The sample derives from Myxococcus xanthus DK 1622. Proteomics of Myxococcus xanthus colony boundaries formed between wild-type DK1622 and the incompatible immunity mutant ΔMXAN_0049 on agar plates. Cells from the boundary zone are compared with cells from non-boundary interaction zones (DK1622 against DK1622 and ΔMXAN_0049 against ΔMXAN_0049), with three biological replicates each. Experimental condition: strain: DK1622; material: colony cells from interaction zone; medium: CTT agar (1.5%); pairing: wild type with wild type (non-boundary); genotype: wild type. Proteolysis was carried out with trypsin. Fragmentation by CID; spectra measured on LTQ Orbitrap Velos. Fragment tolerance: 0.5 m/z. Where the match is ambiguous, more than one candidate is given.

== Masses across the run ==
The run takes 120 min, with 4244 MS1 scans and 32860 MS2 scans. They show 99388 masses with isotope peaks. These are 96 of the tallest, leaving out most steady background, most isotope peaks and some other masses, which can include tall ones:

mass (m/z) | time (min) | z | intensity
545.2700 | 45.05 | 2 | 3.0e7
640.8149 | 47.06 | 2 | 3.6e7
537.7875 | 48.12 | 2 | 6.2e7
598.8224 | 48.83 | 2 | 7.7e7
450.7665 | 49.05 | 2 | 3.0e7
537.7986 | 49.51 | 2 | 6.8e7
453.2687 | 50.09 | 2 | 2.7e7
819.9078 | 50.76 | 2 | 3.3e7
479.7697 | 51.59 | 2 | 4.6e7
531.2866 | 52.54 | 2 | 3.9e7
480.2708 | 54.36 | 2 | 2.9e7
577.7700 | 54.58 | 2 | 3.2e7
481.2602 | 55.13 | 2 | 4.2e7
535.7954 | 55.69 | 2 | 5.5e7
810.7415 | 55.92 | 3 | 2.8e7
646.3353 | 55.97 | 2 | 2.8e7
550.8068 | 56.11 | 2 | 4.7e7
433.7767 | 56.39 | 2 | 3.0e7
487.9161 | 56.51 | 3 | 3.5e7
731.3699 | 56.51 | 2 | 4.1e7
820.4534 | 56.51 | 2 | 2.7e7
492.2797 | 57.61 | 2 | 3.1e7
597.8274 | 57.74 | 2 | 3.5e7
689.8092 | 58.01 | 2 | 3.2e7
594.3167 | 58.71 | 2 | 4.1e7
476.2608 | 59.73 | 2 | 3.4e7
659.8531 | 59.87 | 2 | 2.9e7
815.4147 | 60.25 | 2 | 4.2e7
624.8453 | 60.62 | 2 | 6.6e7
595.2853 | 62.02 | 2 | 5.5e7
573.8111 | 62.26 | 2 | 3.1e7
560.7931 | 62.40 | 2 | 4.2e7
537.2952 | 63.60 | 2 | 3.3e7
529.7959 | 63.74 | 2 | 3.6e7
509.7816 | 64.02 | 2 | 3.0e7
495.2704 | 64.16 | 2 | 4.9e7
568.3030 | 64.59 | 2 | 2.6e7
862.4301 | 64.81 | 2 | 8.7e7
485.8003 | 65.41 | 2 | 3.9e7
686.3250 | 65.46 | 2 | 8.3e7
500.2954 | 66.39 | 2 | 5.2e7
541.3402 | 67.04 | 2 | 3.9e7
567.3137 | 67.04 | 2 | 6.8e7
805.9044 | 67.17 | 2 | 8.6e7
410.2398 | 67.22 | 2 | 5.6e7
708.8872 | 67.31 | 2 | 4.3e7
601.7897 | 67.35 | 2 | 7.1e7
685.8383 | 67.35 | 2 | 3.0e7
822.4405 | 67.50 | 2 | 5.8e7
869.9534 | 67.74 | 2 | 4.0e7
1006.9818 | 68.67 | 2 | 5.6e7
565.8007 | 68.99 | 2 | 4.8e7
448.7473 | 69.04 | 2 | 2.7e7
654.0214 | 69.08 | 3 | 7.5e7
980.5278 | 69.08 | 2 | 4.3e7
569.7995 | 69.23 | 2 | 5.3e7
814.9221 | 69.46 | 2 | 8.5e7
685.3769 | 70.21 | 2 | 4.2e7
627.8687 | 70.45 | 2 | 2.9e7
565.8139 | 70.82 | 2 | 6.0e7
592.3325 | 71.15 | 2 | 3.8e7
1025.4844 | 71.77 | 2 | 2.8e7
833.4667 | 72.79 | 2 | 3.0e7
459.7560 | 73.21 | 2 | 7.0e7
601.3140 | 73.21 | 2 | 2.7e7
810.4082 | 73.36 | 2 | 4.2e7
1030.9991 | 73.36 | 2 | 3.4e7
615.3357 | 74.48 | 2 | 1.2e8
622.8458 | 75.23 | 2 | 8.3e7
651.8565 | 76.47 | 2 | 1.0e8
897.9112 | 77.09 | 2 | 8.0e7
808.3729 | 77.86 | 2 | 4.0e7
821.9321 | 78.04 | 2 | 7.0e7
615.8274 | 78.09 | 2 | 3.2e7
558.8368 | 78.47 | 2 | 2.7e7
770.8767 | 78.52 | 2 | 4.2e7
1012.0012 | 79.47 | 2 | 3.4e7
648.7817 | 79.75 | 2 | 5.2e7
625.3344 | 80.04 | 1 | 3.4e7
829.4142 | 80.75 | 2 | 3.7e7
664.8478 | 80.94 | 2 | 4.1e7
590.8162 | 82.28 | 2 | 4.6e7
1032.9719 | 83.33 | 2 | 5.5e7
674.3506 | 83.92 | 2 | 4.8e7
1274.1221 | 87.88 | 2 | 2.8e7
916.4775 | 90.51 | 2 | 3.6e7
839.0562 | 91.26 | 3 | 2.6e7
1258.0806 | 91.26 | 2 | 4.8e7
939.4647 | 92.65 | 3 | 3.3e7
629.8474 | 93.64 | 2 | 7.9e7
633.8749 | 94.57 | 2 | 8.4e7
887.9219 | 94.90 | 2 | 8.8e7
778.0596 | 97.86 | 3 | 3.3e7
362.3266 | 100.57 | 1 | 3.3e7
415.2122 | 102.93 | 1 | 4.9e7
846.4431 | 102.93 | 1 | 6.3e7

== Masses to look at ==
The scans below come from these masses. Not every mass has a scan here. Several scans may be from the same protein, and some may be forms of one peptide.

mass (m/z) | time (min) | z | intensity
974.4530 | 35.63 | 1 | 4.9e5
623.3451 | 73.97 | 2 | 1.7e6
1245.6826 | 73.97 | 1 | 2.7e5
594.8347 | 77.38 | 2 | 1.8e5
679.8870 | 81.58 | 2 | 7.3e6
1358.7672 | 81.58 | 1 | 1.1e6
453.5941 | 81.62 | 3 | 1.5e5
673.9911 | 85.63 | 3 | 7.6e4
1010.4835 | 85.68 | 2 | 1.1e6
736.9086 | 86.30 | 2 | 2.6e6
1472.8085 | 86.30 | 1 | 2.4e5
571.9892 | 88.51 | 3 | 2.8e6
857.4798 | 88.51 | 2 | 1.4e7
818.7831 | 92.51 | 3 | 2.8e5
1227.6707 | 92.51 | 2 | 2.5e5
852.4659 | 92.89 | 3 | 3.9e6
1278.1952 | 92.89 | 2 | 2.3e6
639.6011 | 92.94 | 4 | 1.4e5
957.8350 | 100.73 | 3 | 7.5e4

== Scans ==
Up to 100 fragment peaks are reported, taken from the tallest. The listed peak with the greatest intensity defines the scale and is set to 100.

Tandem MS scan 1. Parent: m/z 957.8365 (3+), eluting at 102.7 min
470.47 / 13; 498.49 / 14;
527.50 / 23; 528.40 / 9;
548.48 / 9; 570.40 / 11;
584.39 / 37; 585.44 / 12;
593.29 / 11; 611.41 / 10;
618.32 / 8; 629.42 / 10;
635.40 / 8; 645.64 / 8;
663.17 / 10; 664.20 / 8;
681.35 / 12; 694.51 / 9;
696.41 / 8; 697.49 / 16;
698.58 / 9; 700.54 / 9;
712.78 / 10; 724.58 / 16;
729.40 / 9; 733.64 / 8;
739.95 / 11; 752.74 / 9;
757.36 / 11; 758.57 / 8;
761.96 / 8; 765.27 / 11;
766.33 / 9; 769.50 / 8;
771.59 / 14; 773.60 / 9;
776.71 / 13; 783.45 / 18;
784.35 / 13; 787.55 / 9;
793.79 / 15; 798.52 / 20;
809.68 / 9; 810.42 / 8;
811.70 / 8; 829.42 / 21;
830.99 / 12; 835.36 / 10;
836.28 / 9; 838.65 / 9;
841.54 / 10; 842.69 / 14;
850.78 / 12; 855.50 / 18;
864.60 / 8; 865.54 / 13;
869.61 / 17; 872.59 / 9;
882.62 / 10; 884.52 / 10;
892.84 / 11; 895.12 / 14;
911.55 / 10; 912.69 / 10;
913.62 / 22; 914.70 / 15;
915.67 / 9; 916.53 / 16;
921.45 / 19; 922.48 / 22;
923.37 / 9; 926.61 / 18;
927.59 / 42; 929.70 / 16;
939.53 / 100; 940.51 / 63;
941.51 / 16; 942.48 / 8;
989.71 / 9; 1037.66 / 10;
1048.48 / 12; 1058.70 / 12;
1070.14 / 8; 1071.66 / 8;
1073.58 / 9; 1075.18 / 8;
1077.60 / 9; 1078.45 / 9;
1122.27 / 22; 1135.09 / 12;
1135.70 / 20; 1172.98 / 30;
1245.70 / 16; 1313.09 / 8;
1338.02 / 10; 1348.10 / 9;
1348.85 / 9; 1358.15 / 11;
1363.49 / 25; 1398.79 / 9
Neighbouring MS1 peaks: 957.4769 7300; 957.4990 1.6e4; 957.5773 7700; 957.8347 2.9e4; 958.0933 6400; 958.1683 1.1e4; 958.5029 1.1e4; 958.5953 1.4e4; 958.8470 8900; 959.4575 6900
Suggested sequence: EEGTVITGQN(+0.98)QLQNLGDFGATLGGPILK, 25% / EEGTVITGQ(+0.98)NQLQNLGDFGATLGGPILK, 25% / EEGTVITGQNQLQN(+0.98)LGDFGATLGGPILK, 20% / EEGTVITGQNQLQ(+0.98)NLGDFGATLGGPILK, 10%
The doubt is over which residue is modified.
From: TonB-dependent transporter Oar (oar, P38370), if the peptide is right
Ion assignments for the first candidate:
470.47 y4
527.50 y5
584.39 y6
697.49 y7
798.52 y8
869.61 y9
926.61 y10
1073.58 y11
1245.70 y13
921.45 y18^2+
1071.66 y21^2+
1122.27 y22^2+
629.42 b6
757.36 b14^2+
842.69 b16^2+
1037.66 b20^2+
1172.98 b23^2+
769.50 b8-H2O
528.40 y5 13C
585.44 y6 13C
698.58 y7 13C

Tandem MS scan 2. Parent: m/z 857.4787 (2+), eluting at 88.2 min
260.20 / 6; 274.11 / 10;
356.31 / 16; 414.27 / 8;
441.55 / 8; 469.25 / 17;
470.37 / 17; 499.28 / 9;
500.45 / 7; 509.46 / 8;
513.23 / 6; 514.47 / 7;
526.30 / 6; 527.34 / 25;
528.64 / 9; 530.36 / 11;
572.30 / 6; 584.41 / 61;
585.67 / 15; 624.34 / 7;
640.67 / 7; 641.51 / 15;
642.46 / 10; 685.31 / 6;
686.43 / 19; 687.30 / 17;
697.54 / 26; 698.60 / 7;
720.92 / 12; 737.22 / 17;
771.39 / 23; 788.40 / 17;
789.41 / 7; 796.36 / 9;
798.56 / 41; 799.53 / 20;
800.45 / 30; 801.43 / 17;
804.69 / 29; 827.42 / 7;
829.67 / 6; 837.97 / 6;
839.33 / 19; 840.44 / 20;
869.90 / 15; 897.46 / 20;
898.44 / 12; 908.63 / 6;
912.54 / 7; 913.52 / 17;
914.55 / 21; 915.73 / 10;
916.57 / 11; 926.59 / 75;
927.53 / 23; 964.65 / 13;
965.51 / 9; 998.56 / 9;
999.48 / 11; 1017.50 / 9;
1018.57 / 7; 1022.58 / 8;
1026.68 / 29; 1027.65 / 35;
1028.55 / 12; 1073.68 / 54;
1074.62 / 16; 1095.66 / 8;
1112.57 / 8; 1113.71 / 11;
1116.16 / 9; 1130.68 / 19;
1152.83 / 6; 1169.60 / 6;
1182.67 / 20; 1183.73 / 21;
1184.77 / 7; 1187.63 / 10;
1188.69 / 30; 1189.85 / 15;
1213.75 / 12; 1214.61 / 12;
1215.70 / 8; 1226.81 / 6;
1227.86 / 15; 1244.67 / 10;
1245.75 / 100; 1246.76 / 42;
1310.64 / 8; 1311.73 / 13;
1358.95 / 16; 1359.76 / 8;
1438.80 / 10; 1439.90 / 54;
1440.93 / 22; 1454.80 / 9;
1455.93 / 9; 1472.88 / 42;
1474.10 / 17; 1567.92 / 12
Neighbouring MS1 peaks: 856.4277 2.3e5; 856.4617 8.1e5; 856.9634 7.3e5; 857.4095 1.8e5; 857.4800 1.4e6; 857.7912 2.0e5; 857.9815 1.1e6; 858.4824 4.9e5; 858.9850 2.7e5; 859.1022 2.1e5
Suggested sequence: LQNLGDFGATLGGPILK, 99%
From: TonB-dependent transporter Oar (oar, P38370)
Ion assignments:
260.20 y2
470.37 y4
527.34 y5
584.41 y6
697.54 y7
798.56 y8
926.59 y10
1073.68 y11
1188.69 y12
1245.75 y13
1358.95 y14
1472.88 y15
737.22 y15^2+
469.25 b4
526.30 b5
641.51 b6
788.40 b7
916.57 b9
1017.50 b10
1130.68 b11
1187.63 b12
1244.67 b13
1454.80 b15
1567.92 b16
908.63 y10-H2O
624.34 b6-NH3
771.39 b7-NH3
827.42 b8-H2O
999.48 b10-H2O
1112.57 b11-H2O
1169.60 b12-H2O
1226.81 b13-H2O
356.31 b3 or y3-NH3
509.46 y5-H2O or b5-NH3
698.60 y7 13C
789.41 b7 13C
799.53 y8 13C
927.53 y10 13C
1018.57 b10 13C
1074.62 y11 13C
1189.85 y12 13C
1246.76 y13 13C
1359.76 y14 13C
1455.93 b15 13C

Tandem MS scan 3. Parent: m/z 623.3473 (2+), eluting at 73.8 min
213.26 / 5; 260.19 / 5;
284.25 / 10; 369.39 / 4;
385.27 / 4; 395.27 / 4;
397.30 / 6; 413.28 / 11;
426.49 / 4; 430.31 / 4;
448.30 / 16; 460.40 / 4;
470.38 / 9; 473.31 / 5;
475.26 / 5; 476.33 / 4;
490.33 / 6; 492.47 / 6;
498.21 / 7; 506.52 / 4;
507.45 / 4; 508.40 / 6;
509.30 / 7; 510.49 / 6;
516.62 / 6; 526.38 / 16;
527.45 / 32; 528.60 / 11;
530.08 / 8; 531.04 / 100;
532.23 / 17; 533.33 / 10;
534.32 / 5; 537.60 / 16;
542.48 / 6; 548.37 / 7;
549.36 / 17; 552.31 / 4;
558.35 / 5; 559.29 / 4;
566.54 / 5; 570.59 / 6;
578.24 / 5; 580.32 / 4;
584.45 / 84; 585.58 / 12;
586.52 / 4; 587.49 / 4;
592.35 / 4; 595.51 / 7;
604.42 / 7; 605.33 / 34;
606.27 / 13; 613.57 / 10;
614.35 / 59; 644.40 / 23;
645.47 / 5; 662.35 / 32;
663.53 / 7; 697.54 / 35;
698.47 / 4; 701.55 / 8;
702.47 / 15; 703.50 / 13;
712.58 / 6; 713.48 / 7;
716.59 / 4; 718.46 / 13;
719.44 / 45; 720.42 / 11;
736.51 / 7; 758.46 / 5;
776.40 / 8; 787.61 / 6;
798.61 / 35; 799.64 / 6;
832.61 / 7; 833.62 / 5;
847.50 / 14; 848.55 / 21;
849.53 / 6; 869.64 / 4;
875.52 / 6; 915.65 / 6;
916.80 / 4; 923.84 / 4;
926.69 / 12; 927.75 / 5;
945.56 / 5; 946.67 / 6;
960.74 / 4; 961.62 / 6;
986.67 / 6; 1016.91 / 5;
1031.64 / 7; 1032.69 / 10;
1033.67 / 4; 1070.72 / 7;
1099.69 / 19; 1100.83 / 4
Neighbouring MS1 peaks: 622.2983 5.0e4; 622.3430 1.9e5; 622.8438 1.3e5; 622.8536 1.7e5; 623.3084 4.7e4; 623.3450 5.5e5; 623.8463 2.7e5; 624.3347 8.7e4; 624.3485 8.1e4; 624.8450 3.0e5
Compared with scan 2, the neutral mass is about 468.26 Da lighter. Recurring here: scan 2's y2, y4, y5, y6, y7, y8 and y10. Moved by the same mass: scan 2's b9 to 448.30 (b5 here), b10 to 549.36 (b6 here), b11 to 662.35 (b7 here), b12 to 719.44 (b8 here), b13 to 776.40 (b9 here).
Suggested sequence: GDFGATLGGPILK, 99%
From: TonB-dependent transporter Oar (oar, P38370)
Ion assignments:
260.19 y2
470.38 y4
527.45 y5
584.45 y6
697.54 y7
798.61 y8
869.64 y9
926.69 y10
537.60 y11^2+
448.30 b5
549.36 b6
662.35 b7
719.44 b8
776.40 b9
986.67 b11
1099.69 b12
430.31 b5-H2O
644.40 b7-H2O
758.46 b9-H2O
614.35 precursor-H2O^2+
528.60 y5 13C
585.58 y6 13C
645.47 b7-H2O 13C
663.53 b7 13C
698.47 y7 13C
720.42 b8 13C
799.64 y8 13C
927.75 y10 13C
1100.83 b12 13C

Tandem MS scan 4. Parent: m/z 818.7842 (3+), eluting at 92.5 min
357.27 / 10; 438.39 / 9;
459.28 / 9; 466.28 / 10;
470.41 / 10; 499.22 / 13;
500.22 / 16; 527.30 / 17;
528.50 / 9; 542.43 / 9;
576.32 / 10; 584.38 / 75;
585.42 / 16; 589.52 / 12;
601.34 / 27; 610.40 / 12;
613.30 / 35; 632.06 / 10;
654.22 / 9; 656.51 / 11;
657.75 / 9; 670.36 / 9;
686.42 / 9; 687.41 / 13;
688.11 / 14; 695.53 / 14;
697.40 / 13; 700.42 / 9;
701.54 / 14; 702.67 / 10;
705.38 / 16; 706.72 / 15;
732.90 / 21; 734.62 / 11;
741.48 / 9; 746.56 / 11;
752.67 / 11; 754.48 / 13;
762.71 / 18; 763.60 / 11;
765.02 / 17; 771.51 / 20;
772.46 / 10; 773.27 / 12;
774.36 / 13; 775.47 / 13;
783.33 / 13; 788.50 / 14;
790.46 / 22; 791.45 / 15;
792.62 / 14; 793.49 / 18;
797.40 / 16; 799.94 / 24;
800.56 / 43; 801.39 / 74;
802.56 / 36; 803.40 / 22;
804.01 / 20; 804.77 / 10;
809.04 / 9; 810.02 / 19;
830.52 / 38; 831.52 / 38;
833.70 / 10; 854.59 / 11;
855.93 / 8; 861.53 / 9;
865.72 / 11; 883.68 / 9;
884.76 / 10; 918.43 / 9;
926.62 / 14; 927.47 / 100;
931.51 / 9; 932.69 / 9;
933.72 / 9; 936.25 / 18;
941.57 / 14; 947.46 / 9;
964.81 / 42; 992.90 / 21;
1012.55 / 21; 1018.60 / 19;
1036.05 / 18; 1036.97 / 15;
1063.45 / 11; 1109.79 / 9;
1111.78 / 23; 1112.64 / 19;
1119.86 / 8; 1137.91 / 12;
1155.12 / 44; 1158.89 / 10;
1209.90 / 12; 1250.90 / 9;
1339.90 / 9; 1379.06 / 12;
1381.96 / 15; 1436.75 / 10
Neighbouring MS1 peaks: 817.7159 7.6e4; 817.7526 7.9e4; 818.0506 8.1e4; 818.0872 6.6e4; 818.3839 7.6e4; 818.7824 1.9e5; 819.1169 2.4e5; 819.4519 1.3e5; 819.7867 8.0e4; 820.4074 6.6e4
Compared with scan 2, the neutral mass is about 740.39 Da heavier. Recurring here: scan 2's y4, y5, y6, y7 and y10.
Suggested sequence: VITGQNQLQNLGDFGATLGGPILK, 90%
From: TonB-dependent transporter Oar (oar, P38370)
Ion assignments:
470.41 y4
527.30 y5
584.38 y6
697.40 y7
926.62 y10
801.39 y16^2+
499.22 b5
613.30 b6
741.48 b7
854.59 b8
765.02 b14^2+
793.49 b15^2+
936.25 b18^2+
964.81 b19^2+
1155.12 b23^2+
585.42 y6 13C

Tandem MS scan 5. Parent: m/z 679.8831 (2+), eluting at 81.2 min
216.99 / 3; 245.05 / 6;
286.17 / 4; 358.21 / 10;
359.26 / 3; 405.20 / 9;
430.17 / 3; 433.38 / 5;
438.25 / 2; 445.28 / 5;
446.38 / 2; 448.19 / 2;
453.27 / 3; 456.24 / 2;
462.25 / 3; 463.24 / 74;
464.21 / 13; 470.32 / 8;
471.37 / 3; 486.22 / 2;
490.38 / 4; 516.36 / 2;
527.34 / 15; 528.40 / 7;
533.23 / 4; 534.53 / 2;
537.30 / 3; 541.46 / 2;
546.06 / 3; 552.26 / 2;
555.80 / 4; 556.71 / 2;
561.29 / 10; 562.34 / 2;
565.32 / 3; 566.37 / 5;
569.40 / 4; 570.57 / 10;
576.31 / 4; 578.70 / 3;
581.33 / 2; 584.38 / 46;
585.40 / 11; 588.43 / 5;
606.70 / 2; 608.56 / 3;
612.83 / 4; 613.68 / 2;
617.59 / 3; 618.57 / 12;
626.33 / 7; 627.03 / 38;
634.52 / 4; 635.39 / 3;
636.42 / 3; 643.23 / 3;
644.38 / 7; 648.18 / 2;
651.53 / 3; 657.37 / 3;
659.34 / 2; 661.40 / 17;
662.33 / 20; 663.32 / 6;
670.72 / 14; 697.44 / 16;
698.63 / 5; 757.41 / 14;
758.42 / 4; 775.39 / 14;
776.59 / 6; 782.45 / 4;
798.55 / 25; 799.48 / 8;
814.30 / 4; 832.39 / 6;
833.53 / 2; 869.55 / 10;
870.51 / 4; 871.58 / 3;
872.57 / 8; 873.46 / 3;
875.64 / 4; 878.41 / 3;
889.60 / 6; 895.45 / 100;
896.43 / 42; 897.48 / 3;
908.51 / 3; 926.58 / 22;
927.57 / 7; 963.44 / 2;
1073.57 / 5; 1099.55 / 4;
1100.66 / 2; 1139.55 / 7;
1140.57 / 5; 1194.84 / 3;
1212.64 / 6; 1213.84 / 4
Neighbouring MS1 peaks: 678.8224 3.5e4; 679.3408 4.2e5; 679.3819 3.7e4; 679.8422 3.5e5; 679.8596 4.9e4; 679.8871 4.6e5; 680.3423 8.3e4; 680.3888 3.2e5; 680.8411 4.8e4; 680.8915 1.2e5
Relative to scan 3, the neutral mass is about 113.07 Da heavier. The peaks in common include that scan's y4, y5, y6, y7, y8, y9 and y10. Moved by the same mass: that scan's b5 to 561.29 (b6 here), b6 to 662.33 (b7 here), b7 to 775.39 (b8 here), b8 to 832.39 (b9 here), b11 to 1099.55 (b12 here).
Suggested sequence: LGDFGATLGGPILK, 99%
From: TonB-dependent transporter Oar (oar, P38370)
Ion assignments:
470.32 y4
527.34 y5
584.38 y6
697.44 y7
798.55 y8
869.55 y9
926.58 y10
1073.57 y11
286.17 b3
490.38 b5
561.29 b6
662.33 b7
775.39 b8
832.39 b9
1099.55 b12
1212.64 b13
453.27 y4-NH3
566.37 y6-H2O
644.38 b7-H2O
757.41 b8-H2O
405.20 a4
462.25 a5
533.23 a6
670.72 precursor-H2O^2+
471.37 y4 13C
528.40 y5 13C
562.34 b6 13C
585.40 y6 13C
663.32 b7 13C
698.63 y7 13C
758.42 b8-H2O 13C
776.59 b8 13C
799.48 y8 13C
833.53 b9 13C
870.51 y9 13C
927.57 y10 13C
1100.66 b12 13C

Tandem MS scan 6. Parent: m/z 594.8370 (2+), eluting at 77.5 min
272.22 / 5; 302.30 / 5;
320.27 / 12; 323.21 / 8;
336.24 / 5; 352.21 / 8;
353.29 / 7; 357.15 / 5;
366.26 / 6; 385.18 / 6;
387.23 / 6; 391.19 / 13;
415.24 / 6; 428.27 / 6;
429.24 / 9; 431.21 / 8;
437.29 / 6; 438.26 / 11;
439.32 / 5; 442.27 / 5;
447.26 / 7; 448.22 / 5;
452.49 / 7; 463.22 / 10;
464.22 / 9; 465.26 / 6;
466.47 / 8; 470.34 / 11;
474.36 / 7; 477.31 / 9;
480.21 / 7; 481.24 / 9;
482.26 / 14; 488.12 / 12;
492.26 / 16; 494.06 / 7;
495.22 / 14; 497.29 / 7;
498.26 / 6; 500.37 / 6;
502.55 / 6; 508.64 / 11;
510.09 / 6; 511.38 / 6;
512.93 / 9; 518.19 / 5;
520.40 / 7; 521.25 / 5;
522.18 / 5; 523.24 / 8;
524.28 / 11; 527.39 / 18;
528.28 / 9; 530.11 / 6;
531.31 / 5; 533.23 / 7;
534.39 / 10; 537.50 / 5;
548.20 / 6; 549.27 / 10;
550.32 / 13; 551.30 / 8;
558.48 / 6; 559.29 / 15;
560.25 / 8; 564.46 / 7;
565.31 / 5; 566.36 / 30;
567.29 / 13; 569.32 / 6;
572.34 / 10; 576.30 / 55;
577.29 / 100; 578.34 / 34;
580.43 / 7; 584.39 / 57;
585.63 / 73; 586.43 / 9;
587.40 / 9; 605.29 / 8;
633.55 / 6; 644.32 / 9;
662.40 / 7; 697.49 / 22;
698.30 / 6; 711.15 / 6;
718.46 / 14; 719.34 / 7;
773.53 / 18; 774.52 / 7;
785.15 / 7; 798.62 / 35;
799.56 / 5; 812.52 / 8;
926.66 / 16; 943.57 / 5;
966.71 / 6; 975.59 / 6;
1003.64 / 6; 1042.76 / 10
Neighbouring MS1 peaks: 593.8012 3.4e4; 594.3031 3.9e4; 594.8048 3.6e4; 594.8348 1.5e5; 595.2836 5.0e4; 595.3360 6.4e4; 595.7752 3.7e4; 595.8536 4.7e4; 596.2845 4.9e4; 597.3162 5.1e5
Relative to scan 3, the neutral mass is about 57.02 Da lighter. The peaks in common include that scan's y4, y5, y6, y7, y8 and y10. Moved by the same mass: scan 3's b5 to 391.19 (b4 here), b6 to 492.26 (b5 here), b7 to 605.29 (b6 here), b8 to 662.40 (b7 here).
Suggested sequence: DFGATLGGPILK, 99%
From: TonB-dependent transporter Oar (oar, P38370)
Ion assignments:
470.34 y4
527.39 y5
584.39 y6
697.49 y7
798.62 y8
926.66 y10
320.27 b3
391.19 b4
492.26 b5
605.29 b6
662.40 b7
644.32 b7-H2O
577.29 a6
585.63 precursor-H2O^2+
528.28 y5 13C
698.30 y7 13C
799.56 y8 13C

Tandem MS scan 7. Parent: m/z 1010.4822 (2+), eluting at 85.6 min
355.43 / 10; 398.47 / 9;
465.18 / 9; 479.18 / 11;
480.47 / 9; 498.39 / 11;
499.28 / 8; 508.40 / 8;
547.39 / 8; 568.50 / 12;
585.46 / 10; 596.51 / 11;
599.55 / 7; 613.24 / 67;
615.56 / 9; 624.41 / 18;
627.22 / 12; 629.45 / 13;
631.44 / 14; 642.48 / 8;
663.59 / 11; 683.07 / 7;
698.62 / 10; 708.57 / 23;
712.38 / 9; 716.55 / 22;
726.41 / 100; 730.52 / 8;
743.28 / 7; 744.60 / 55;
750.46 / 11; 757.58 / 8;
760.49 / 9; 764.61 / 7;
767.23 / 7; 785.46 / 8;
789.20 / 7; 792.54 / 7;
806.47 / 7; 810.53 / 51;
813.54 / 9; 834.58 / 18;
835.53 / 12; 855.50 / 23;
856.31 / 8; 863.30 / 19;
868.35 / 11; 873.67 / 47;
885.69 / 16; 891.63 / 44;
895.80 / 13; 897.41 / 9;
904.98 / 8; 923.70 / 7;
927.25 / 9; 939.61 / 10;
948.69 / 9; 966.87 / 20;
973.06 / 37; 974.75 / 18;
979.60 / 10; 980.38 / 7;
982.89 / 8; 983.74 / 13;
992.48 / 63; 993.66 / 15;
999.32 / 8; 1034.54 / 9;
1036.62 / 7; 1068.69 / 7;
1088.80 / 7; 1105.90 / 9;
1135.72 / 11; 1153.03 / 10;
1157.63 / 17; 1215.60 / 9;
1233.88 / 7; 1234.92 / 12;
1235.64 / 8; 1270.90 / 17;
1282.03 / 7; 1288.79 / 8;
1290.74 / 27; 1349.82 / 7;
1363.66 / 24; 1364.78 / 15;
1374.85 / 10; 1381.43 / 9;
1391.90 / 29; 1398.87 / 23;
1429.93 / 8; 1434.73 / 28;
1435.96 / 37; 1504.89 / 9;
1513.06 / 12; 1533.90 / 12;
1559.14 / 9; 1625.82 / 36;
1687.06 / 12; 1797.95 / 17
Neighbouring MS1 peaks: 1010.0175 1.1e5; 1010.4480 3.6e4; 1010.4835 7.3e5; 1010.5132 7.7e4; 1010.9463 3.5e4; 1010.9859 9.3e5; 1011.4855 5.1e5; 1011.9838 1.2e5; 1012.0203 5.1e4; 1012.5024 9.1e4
Suggested sequence: EEGTVITGQNQLQNLGDFG, 99%
From: TonB-dependent transporter Oar (oar, P38370)
Ion assignments:
508.40 y5
750.46 y7
863.30 y8
1105.90 y10
1233.88 y11
1290.74 y12
1391.90 y13
1504.89 y14
629.45 b6
730.52 b7
1157.63 b11
1270.90 b12
1398.87 b13
1625.82 b15
1797.95 b17
1088.80 y10-NH3
1215.60 y11-H2O
1687.06 y16-H2O
498.39 b5-H2O
712.38 b7-H2O
897.41 b9-H2O

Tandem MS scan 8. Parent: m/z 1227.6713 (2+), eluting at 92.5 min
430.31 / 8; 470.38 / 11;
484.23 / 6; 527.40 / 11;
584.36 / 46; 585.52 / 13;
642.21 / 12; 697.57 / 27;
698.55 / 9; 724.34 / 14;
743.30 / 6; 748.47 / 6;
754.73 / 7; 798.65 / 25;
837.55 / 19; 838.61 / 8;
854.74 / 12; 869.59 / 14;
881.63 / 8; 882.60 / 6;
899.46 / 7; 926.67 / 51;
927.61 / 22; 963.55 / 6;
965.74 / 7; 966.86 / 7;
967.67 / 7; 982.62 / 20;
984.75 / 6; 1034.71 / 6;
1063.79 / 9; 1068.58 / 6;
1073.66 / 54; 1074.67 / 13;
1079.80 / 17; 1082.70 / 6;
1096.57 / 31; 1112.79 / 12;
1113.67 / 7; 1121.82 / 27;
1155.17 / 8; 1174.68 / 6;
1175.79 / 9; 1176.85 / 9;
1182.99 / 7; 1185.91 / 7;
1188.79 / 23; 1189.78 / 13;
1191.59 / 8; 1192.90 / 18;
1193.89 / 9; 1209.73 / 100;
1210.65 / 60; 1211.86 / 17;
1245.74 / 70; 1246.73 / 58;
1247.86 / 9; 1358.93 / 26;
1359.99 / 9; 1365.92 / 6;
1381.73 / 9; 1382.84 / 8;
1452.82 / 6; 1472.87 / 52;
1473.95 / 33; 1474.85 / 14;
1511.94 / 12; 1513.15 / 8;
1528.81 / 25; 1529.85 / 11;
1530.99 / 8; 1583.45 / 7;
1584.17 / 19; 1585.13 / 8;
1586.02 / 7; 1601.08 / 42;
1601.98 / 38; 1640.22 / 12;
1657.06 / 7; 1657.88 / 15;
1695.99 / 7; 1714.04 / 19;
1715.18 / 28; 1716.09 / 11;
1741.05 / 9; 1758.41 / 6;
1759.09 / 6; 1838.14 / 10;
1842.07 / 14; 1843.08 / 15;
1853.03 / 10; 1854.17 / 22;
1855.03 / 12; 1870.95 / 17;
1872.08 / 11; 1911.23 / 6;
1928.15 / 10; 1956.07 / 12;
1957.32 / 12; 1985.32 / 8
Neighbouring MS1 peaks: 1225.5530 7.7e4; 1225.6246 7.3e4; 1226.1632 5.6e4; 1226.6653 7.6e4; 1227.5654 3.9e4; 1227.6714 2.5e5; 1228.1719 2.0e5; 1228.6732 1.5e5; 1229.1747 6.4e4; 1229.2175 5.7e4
The same neutral mass as scan 4, at another charge and at about the same time. Shared peaks include scan 4's y4, y5, y6, y7 and y10.
Suggested sequence: VITGQNQLQNLGDFGATLGGPILK, 99%
From: TonB-dependent transporter Oar (oar, P38370)
Ion assignments:
470.38 y4
527.40 y5
584.36 y6
697.57 y7
798.65 y8
869.59 y9
926.67 y10
1073.66 y11
1188.79 y12
1245.74 y13
1358.93 y14
1472.87 y15
1601.08 y16
1714.04 y17
1842.07 y18
1956.07 y19
1121.82 y22^2+
982.62 b9
1096.57 b10
1209.73 b11
1381.73 b13
1528.81 b14
1657.06 b16
1870.95 b18
1928.15 b19
1695.99 y17-H2O
1112.79 y22-H2O^2+
837.55 b8-NH3
965.74 b9-NH3
1191.59 b11-H2O
1853.03 b18-H2O
1068.58 a10
585.52 y6 13C
698.55 y7 13C
838.61 b8-NH3 13C
927.61 y10 13C
1074.67 y11 13C
1189.78 y12 13C
1210.65 b11 13C
1246.73 y13 13C
1359.99 y14 13C
1382.84 b13 13C
1473.95 y15 13C
1529.85 b14 13C
1601.98 y16 13C
1843.08 y18 13C
1872.08 b18 13C

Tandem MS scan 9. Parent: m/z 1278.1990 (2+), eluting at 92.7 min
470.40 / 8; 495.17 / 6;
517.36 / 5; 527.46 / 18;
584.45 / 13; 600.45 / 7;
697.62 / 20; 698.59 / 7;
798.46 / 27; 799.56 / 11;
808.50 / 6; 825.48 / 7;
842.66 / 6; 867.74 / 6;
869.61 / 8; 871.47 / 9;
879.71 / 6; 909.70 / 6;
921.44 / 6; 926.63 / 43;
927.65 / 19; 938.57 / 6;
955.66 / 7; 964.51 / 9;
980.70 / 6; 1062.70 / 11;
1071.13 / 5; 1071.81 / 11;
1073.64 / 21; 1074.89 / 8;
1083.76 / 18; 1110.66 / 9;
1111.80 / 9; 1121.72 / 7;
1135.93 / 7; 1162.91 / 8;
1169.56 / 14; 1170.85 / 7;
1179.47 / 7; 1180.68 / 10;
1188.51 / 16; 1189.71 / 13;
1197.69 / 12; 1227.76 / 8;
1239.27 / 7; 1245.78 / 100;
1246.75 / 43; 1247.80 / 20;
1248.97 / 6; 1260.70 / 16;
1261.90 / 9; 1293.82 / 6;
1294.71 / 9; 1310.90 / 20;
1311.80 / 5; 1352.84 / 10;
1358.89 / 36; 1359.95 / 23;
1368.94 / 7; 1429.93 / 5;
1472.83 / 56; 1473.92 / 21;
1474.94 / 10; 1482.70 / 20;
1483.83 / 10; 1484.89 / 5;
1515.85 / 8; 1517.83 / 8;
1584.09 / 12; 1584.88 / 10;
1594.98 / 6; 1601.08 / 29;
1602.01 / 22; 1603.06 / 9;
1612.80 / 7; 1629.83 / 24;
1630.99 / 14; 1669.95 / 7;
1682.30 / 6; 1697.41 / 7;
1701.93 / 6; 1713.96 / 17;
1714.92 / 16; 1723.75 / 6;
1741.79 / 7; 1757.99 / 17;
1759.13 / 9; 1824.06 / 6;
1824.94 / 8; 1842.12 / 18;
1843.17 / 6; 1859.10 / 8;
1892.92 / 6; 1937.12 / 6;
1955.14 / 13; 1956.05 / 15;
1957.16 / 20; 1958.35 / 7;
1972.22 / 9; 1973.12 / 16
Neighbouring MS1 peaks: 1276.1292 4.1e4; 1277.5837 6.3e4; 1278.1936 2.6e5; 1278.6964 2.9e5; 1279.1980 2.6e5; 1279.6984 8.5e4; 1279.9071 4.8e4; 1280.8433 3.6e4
Relative to scan 4, this peptide measures about 101.05 Da heavier. Recurring here: scan 4's y4, y5, y6, y7 and y10. Shifted by that mass: that scan's b5 to 600.45 (b6 here), b7 to 842.66 (b8 here), b8 to 955.66 (b9 here).
Suggested sequence: TVITGQNQLQNLGDFGATLGGPILK, 99%
From: TonB-dependent transporter Oar (oar, P38370)
Ion assignments:
470.40 y4
527.46 y5
584.45 y6
697.62 y7
798.46 y8
869.61 y9
926.63 y10
1073.64 y11
1188.51 y12
1245.78 y13
1358.89 y14
1472.83 y15
1601.08 y16
1713.96 y17
1842.12 y18
1071.13 y21^2+
1121.72 y22^2+
600.45 b6
842.66 b8
955.66 b9
1083.76 b10
1197.69 b11
1310.90 b12
1482.70 b14
1629.83 b15
1757.99 b17
1859.10 b18
1972.22 b19
909.70 y10-NH3
1170.85 y12-H2O
1824.06 y18-H2O
1824.94 y18-NH3
825.48 b8-NH3
938.57 b9-NH3
1180.68 b11-NH3
1293.82 b12-NH3
1612.80 b15-NH3
1669.95 b16-NH3
1955.14 b19-NH3
1227.76 y24^2+ or y13-H2O
698.59 y7 13C
799.56 y8 13C
1246.75 y13 13C
1311.80 b12 13C
1359.95 y14 13C
1473.92 y15 13C
1483.83 b14 13C
1602.01 y16 13C
1630.99 b15 13C
1714.92 y17 13C
1759.13 b17 13C
1843.17 y18 13C

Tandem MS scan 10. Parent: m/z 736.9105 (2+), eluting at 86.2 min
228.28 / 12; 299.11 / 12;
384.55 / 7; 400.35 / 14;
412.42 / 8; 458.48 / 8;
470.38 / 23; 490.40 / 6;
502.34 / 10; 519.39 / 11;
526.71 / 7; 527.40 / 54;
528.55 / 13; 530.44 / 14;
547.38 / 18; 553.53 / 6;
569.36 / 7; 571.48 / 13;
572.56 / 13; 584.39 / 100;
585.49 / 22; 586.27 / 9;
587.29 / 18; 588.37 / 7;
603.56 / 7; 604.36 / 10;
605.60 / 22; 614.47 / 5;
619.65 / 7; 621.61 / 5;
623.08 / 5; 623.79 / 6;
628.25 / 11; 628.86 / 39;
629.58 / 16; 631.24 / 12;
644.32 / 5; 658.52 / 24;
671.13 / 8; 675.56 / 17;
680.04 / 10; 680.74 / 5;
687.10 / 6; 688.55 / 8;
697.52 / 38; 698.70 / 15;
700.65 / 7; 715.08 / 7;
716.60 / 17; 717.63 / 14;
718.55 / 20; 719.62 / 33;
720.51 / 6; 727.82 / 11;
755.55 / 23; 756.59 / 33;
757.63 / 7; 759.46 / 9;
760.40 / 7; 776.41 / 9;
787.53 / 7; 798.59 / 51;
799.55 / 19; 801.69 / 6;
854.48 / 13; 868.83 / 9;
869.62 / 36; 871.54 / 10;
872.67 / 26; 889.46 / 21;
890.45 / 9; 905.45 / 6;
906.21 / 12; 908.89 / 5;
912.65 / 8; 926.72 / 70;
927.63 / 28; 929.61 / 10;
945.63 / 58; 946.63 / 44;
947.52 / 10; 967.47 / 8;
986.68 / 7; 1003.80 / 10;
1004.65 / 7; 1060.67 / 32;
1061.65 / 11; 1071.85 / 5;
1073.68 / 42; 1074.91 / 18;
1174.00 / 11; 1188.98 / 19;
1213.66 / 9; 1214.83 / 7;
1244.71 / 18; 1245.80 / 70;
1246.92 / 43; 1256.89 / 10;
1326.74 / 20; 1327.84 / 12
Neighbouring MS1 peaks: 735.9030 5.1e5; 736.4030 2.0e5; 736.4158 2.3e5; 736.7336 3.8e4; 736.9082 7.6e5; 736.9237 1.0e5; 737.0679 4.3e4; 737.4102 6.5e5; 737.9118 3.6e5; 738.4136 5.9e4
Against scan 5, the neutral mass is about 114.05 Da heavier. Recurring here: scan 5's y4, y5, y6, y7, y8, y9, y10 and y11. Shifted by that mass: that scan's b5 to 604.36 (b6 here), b7 to 776.41 (b8 here), b8 to 889.46 (b9 here), b12 to 1213.66 (b13 here), b13 to 1326.74 (b14 here).
Suggested sequence: NLGDFGATLGGPILK, 99%
From: TonB-dependent transporter Oar (oar, P38370)
Ion assignments:
470.38 y4
527.40 y5
584.39 y6
697.52 y7
798.59 y8
869.62 y9
926.72 y10
1073.68 y11
1245.80 y13
680.04 y14^2+
228.28 b2
547.38 b5
604.36 b6
776.41 b8
889.46 b9
1213.66 b13
1326.74 b14
614.47 y13-H2O^2+
587.29 b6-NH3
759.46 b8-NH3
871.54 b9-H2O
519.39 a5
727.82 precursor-H2O^2+
528.55 y5 13C
585.49 y6 13C
588.37 b6-NH3 13C
698.70 y7 13C
799.55 y8 13C
890.45 b9 13C
927.63 y10 13C
1214.83 b13 13C
1246.92 y13 13C
1327.84 b14 13C

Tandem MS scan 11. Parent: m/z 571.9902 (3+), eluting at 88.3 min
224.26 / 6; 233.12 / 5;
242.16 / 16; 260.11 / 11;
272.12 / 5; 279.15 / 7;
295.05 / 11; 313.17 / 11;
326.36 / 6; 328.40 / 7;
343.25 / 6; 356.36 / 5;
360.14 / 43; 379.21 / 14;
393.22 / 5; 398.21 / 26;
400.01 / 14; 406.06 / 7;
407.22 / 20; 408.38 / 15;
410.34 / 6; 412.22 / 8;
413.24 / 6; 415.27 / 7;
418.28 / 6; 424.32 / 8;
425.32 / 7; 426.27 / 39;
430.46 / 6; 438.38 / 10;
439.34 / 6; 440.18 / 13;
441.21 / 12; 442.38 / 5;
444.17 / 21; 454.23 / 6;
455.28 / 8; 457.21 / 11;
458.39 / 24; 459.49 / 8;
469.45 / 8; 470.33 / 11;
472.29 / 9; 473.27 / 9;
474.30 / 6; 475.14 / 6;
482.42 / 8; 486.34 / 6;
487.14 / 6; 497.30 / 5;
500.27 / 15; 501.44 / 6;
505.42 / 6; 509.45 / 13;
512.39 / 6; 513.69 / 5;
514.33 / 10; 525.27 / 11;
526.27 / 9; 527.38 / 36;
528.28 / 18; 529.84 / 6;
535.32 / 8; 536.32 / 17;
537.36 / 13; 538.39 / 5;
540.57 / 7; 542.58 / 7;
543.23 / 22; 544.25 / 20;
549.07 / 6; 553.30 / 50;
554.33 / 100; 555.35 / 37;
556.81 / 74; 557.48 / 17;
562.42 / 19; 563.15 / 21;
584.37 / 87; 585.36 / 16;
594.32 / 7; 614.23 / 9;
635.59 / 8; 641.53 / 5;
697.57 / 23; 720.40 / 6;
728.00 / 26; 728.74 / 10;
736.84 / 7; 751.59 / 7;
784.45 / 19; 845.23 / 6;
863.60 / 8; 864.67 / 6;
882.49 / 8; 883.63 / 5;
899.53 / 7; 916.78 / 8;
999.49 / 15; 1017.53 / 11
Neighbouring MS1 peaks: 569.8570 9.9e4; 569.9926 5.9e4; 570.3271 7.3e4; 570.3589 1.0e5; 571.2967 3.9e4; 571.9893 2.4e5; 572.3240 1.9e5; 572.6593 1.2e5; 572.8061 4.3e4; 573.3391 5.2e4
The same neutral mass as scan 2, in a different charge state and at about the same time. Shared peaks include scan 2's b10, y2, y4, y5, y6 and y7.
Suggested sequence: LQNLGDFGATLGGPILK, 99%
From: TonB-dependent transporter Oar (oar, P38370)
Ion assignments:
260.11 y2
470.33 y4
527.38 y5
584.37 y6
697.57 y7
400.01 y8^2+
242.16 b2
1017.53 b10
784.45 b16^2+
426.27 y9-H2O^2+
500.27 b10-H2O^2+
556.81 b11-H2O^2+
509.45 b10^2+ or y5-H2O
728.00 b15^2+ or y15-H2O^2+
585.36 y6 13C

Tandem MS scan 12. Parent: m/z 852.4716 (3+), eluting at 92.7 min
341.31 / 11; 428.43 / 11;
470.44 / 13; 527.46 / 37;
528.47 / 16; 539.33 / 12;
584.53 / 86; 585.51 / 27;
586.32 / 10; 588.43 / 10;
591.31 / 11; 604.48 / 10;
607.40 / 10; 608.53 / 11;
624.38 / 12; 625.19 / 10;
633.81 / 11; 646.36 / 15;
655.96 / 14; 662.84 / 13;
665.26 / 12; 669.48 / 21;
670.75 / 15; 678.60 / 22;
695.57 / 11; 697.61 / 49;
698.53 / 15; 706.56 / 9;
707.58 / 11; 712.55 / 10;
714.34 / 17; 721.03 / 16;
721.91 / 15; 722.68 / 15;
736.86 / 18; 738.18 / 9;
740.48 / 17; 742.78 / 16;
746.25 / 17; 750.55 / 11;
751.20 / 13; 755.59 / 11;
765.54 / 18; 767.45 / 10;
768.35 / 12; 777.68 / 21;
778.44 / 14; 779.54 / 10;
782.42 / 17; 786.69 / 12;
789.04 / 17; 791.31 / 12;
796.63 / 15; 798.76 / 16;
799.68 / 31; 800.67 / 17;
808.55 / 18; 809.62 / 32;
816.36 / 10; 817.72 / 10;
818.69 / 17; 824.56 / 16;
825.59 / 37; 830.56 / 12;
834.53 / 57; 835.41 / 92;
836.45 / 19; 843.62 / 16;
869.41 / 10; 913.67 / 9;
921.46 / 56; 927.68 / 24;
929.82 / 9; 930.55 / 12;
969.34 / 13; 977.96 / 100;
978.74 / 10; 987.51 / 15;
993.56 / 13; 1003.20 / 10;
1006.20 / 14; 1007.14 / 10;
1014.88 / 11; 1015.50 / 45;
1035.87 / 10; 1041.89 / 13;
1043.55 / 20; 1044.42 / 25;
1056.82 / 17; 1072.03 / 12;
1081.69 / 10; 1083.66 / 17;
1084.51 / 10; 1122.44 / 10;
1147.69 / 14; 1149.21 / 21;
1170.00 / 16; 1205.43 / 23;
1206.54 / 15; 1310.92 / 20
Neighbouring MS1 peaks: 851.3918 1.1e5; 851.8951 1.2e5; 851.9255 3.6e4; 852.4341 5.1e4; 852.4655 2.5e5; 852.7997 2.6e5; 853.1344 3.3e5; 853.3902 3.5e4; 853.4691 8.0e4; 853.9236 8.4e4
Same neutral mass as scan 9, in a different charge state and at about the same time. Shared peaks include that scan's b10, b12, y4, y5, y6, y7 and y8.
Suggested sequence: TVITGQNQLQNLGDFGATLGGPILK, 90%
From: TonB-dependent transporter Oar (oar, P38370)
Ion assignments:
470.44 y4
527.46 y5
584.53 y6
697.61 y7
798.76 y8
1083.66 b10
1310.92 b12
655.96 b12^2+
1015.50 b20^2+
1205.43 b24^2+
824.56 b8-H2O
825.59 b8-NH3
835.41 b16-H2O^2+
921.46 y18^2+ or b18-H2O^2+
528.47 y5 13C
585.51 y6 13C
698.53 y7 13C
1084.51 b10 13C

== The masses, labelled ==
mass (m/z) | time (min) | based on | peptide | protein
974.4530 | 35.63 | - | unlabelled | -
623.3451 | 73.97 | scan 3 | GDFGATLGGPILK | oar
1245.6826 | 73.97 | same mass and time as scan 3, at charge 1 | GDFGATLGGPILK | oar
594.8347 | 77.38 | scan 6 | DFGATLGGPILK | oar
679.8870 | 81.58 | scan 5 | LGDFGATLGGPILK | oar
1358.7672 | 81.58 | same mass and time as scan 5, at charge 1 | LGDFGATLGGPILK | oar
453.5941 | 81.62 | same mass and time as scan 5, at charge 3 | LGDFGATLGGPILK | oar
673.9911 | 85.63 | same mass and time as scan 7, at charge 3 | EEGTVITGQNQLQNLGDFG | oar
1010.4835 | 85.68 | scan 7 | EEGTVITGQNQLQNLGDFG | oar
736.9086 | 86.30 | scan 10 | NLGDFGATLGGPILK | oar
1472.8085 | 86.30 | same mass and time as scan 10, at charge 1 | NLGDFGATLGGPILK | oar
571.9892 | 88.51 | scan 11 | LQNLGDFGATLGGPILK | oar
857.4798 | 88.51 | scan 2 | LQNLGDFGATLGGPILK | oar
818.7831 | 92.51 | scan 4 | VITGQNQLQNLGDFGATLGGPILK | oar
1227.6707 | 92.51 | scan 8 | VITGQNQLQNLGDFGATLGGPILK | oar
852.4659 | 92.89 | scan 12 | TVITGQNQLQNLGDFGATLGGPILK | oar
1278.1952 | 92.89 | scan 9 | TVITGQNQLQNLGDFGATLGGPILK | oar
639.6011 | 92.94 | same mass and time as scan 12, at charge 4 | TVITGQNQLQNLGDFGATLGGPILK | oar
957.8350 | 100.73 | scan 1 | EEGTVITGQN(+0.98)QLQNLGDFGATLGGPILK (only a guess) | oar, if the peptide is right

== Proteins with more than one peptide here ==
- Scans 2, 3, 4, 5, 6, 7, 8, 9, 10, 11 and 12: 8 peptides of TonB-dependent transporter Oar (oar, P38370). These scans cover residues 271-298 of its 1061 residues. Scan 1 may belong here too.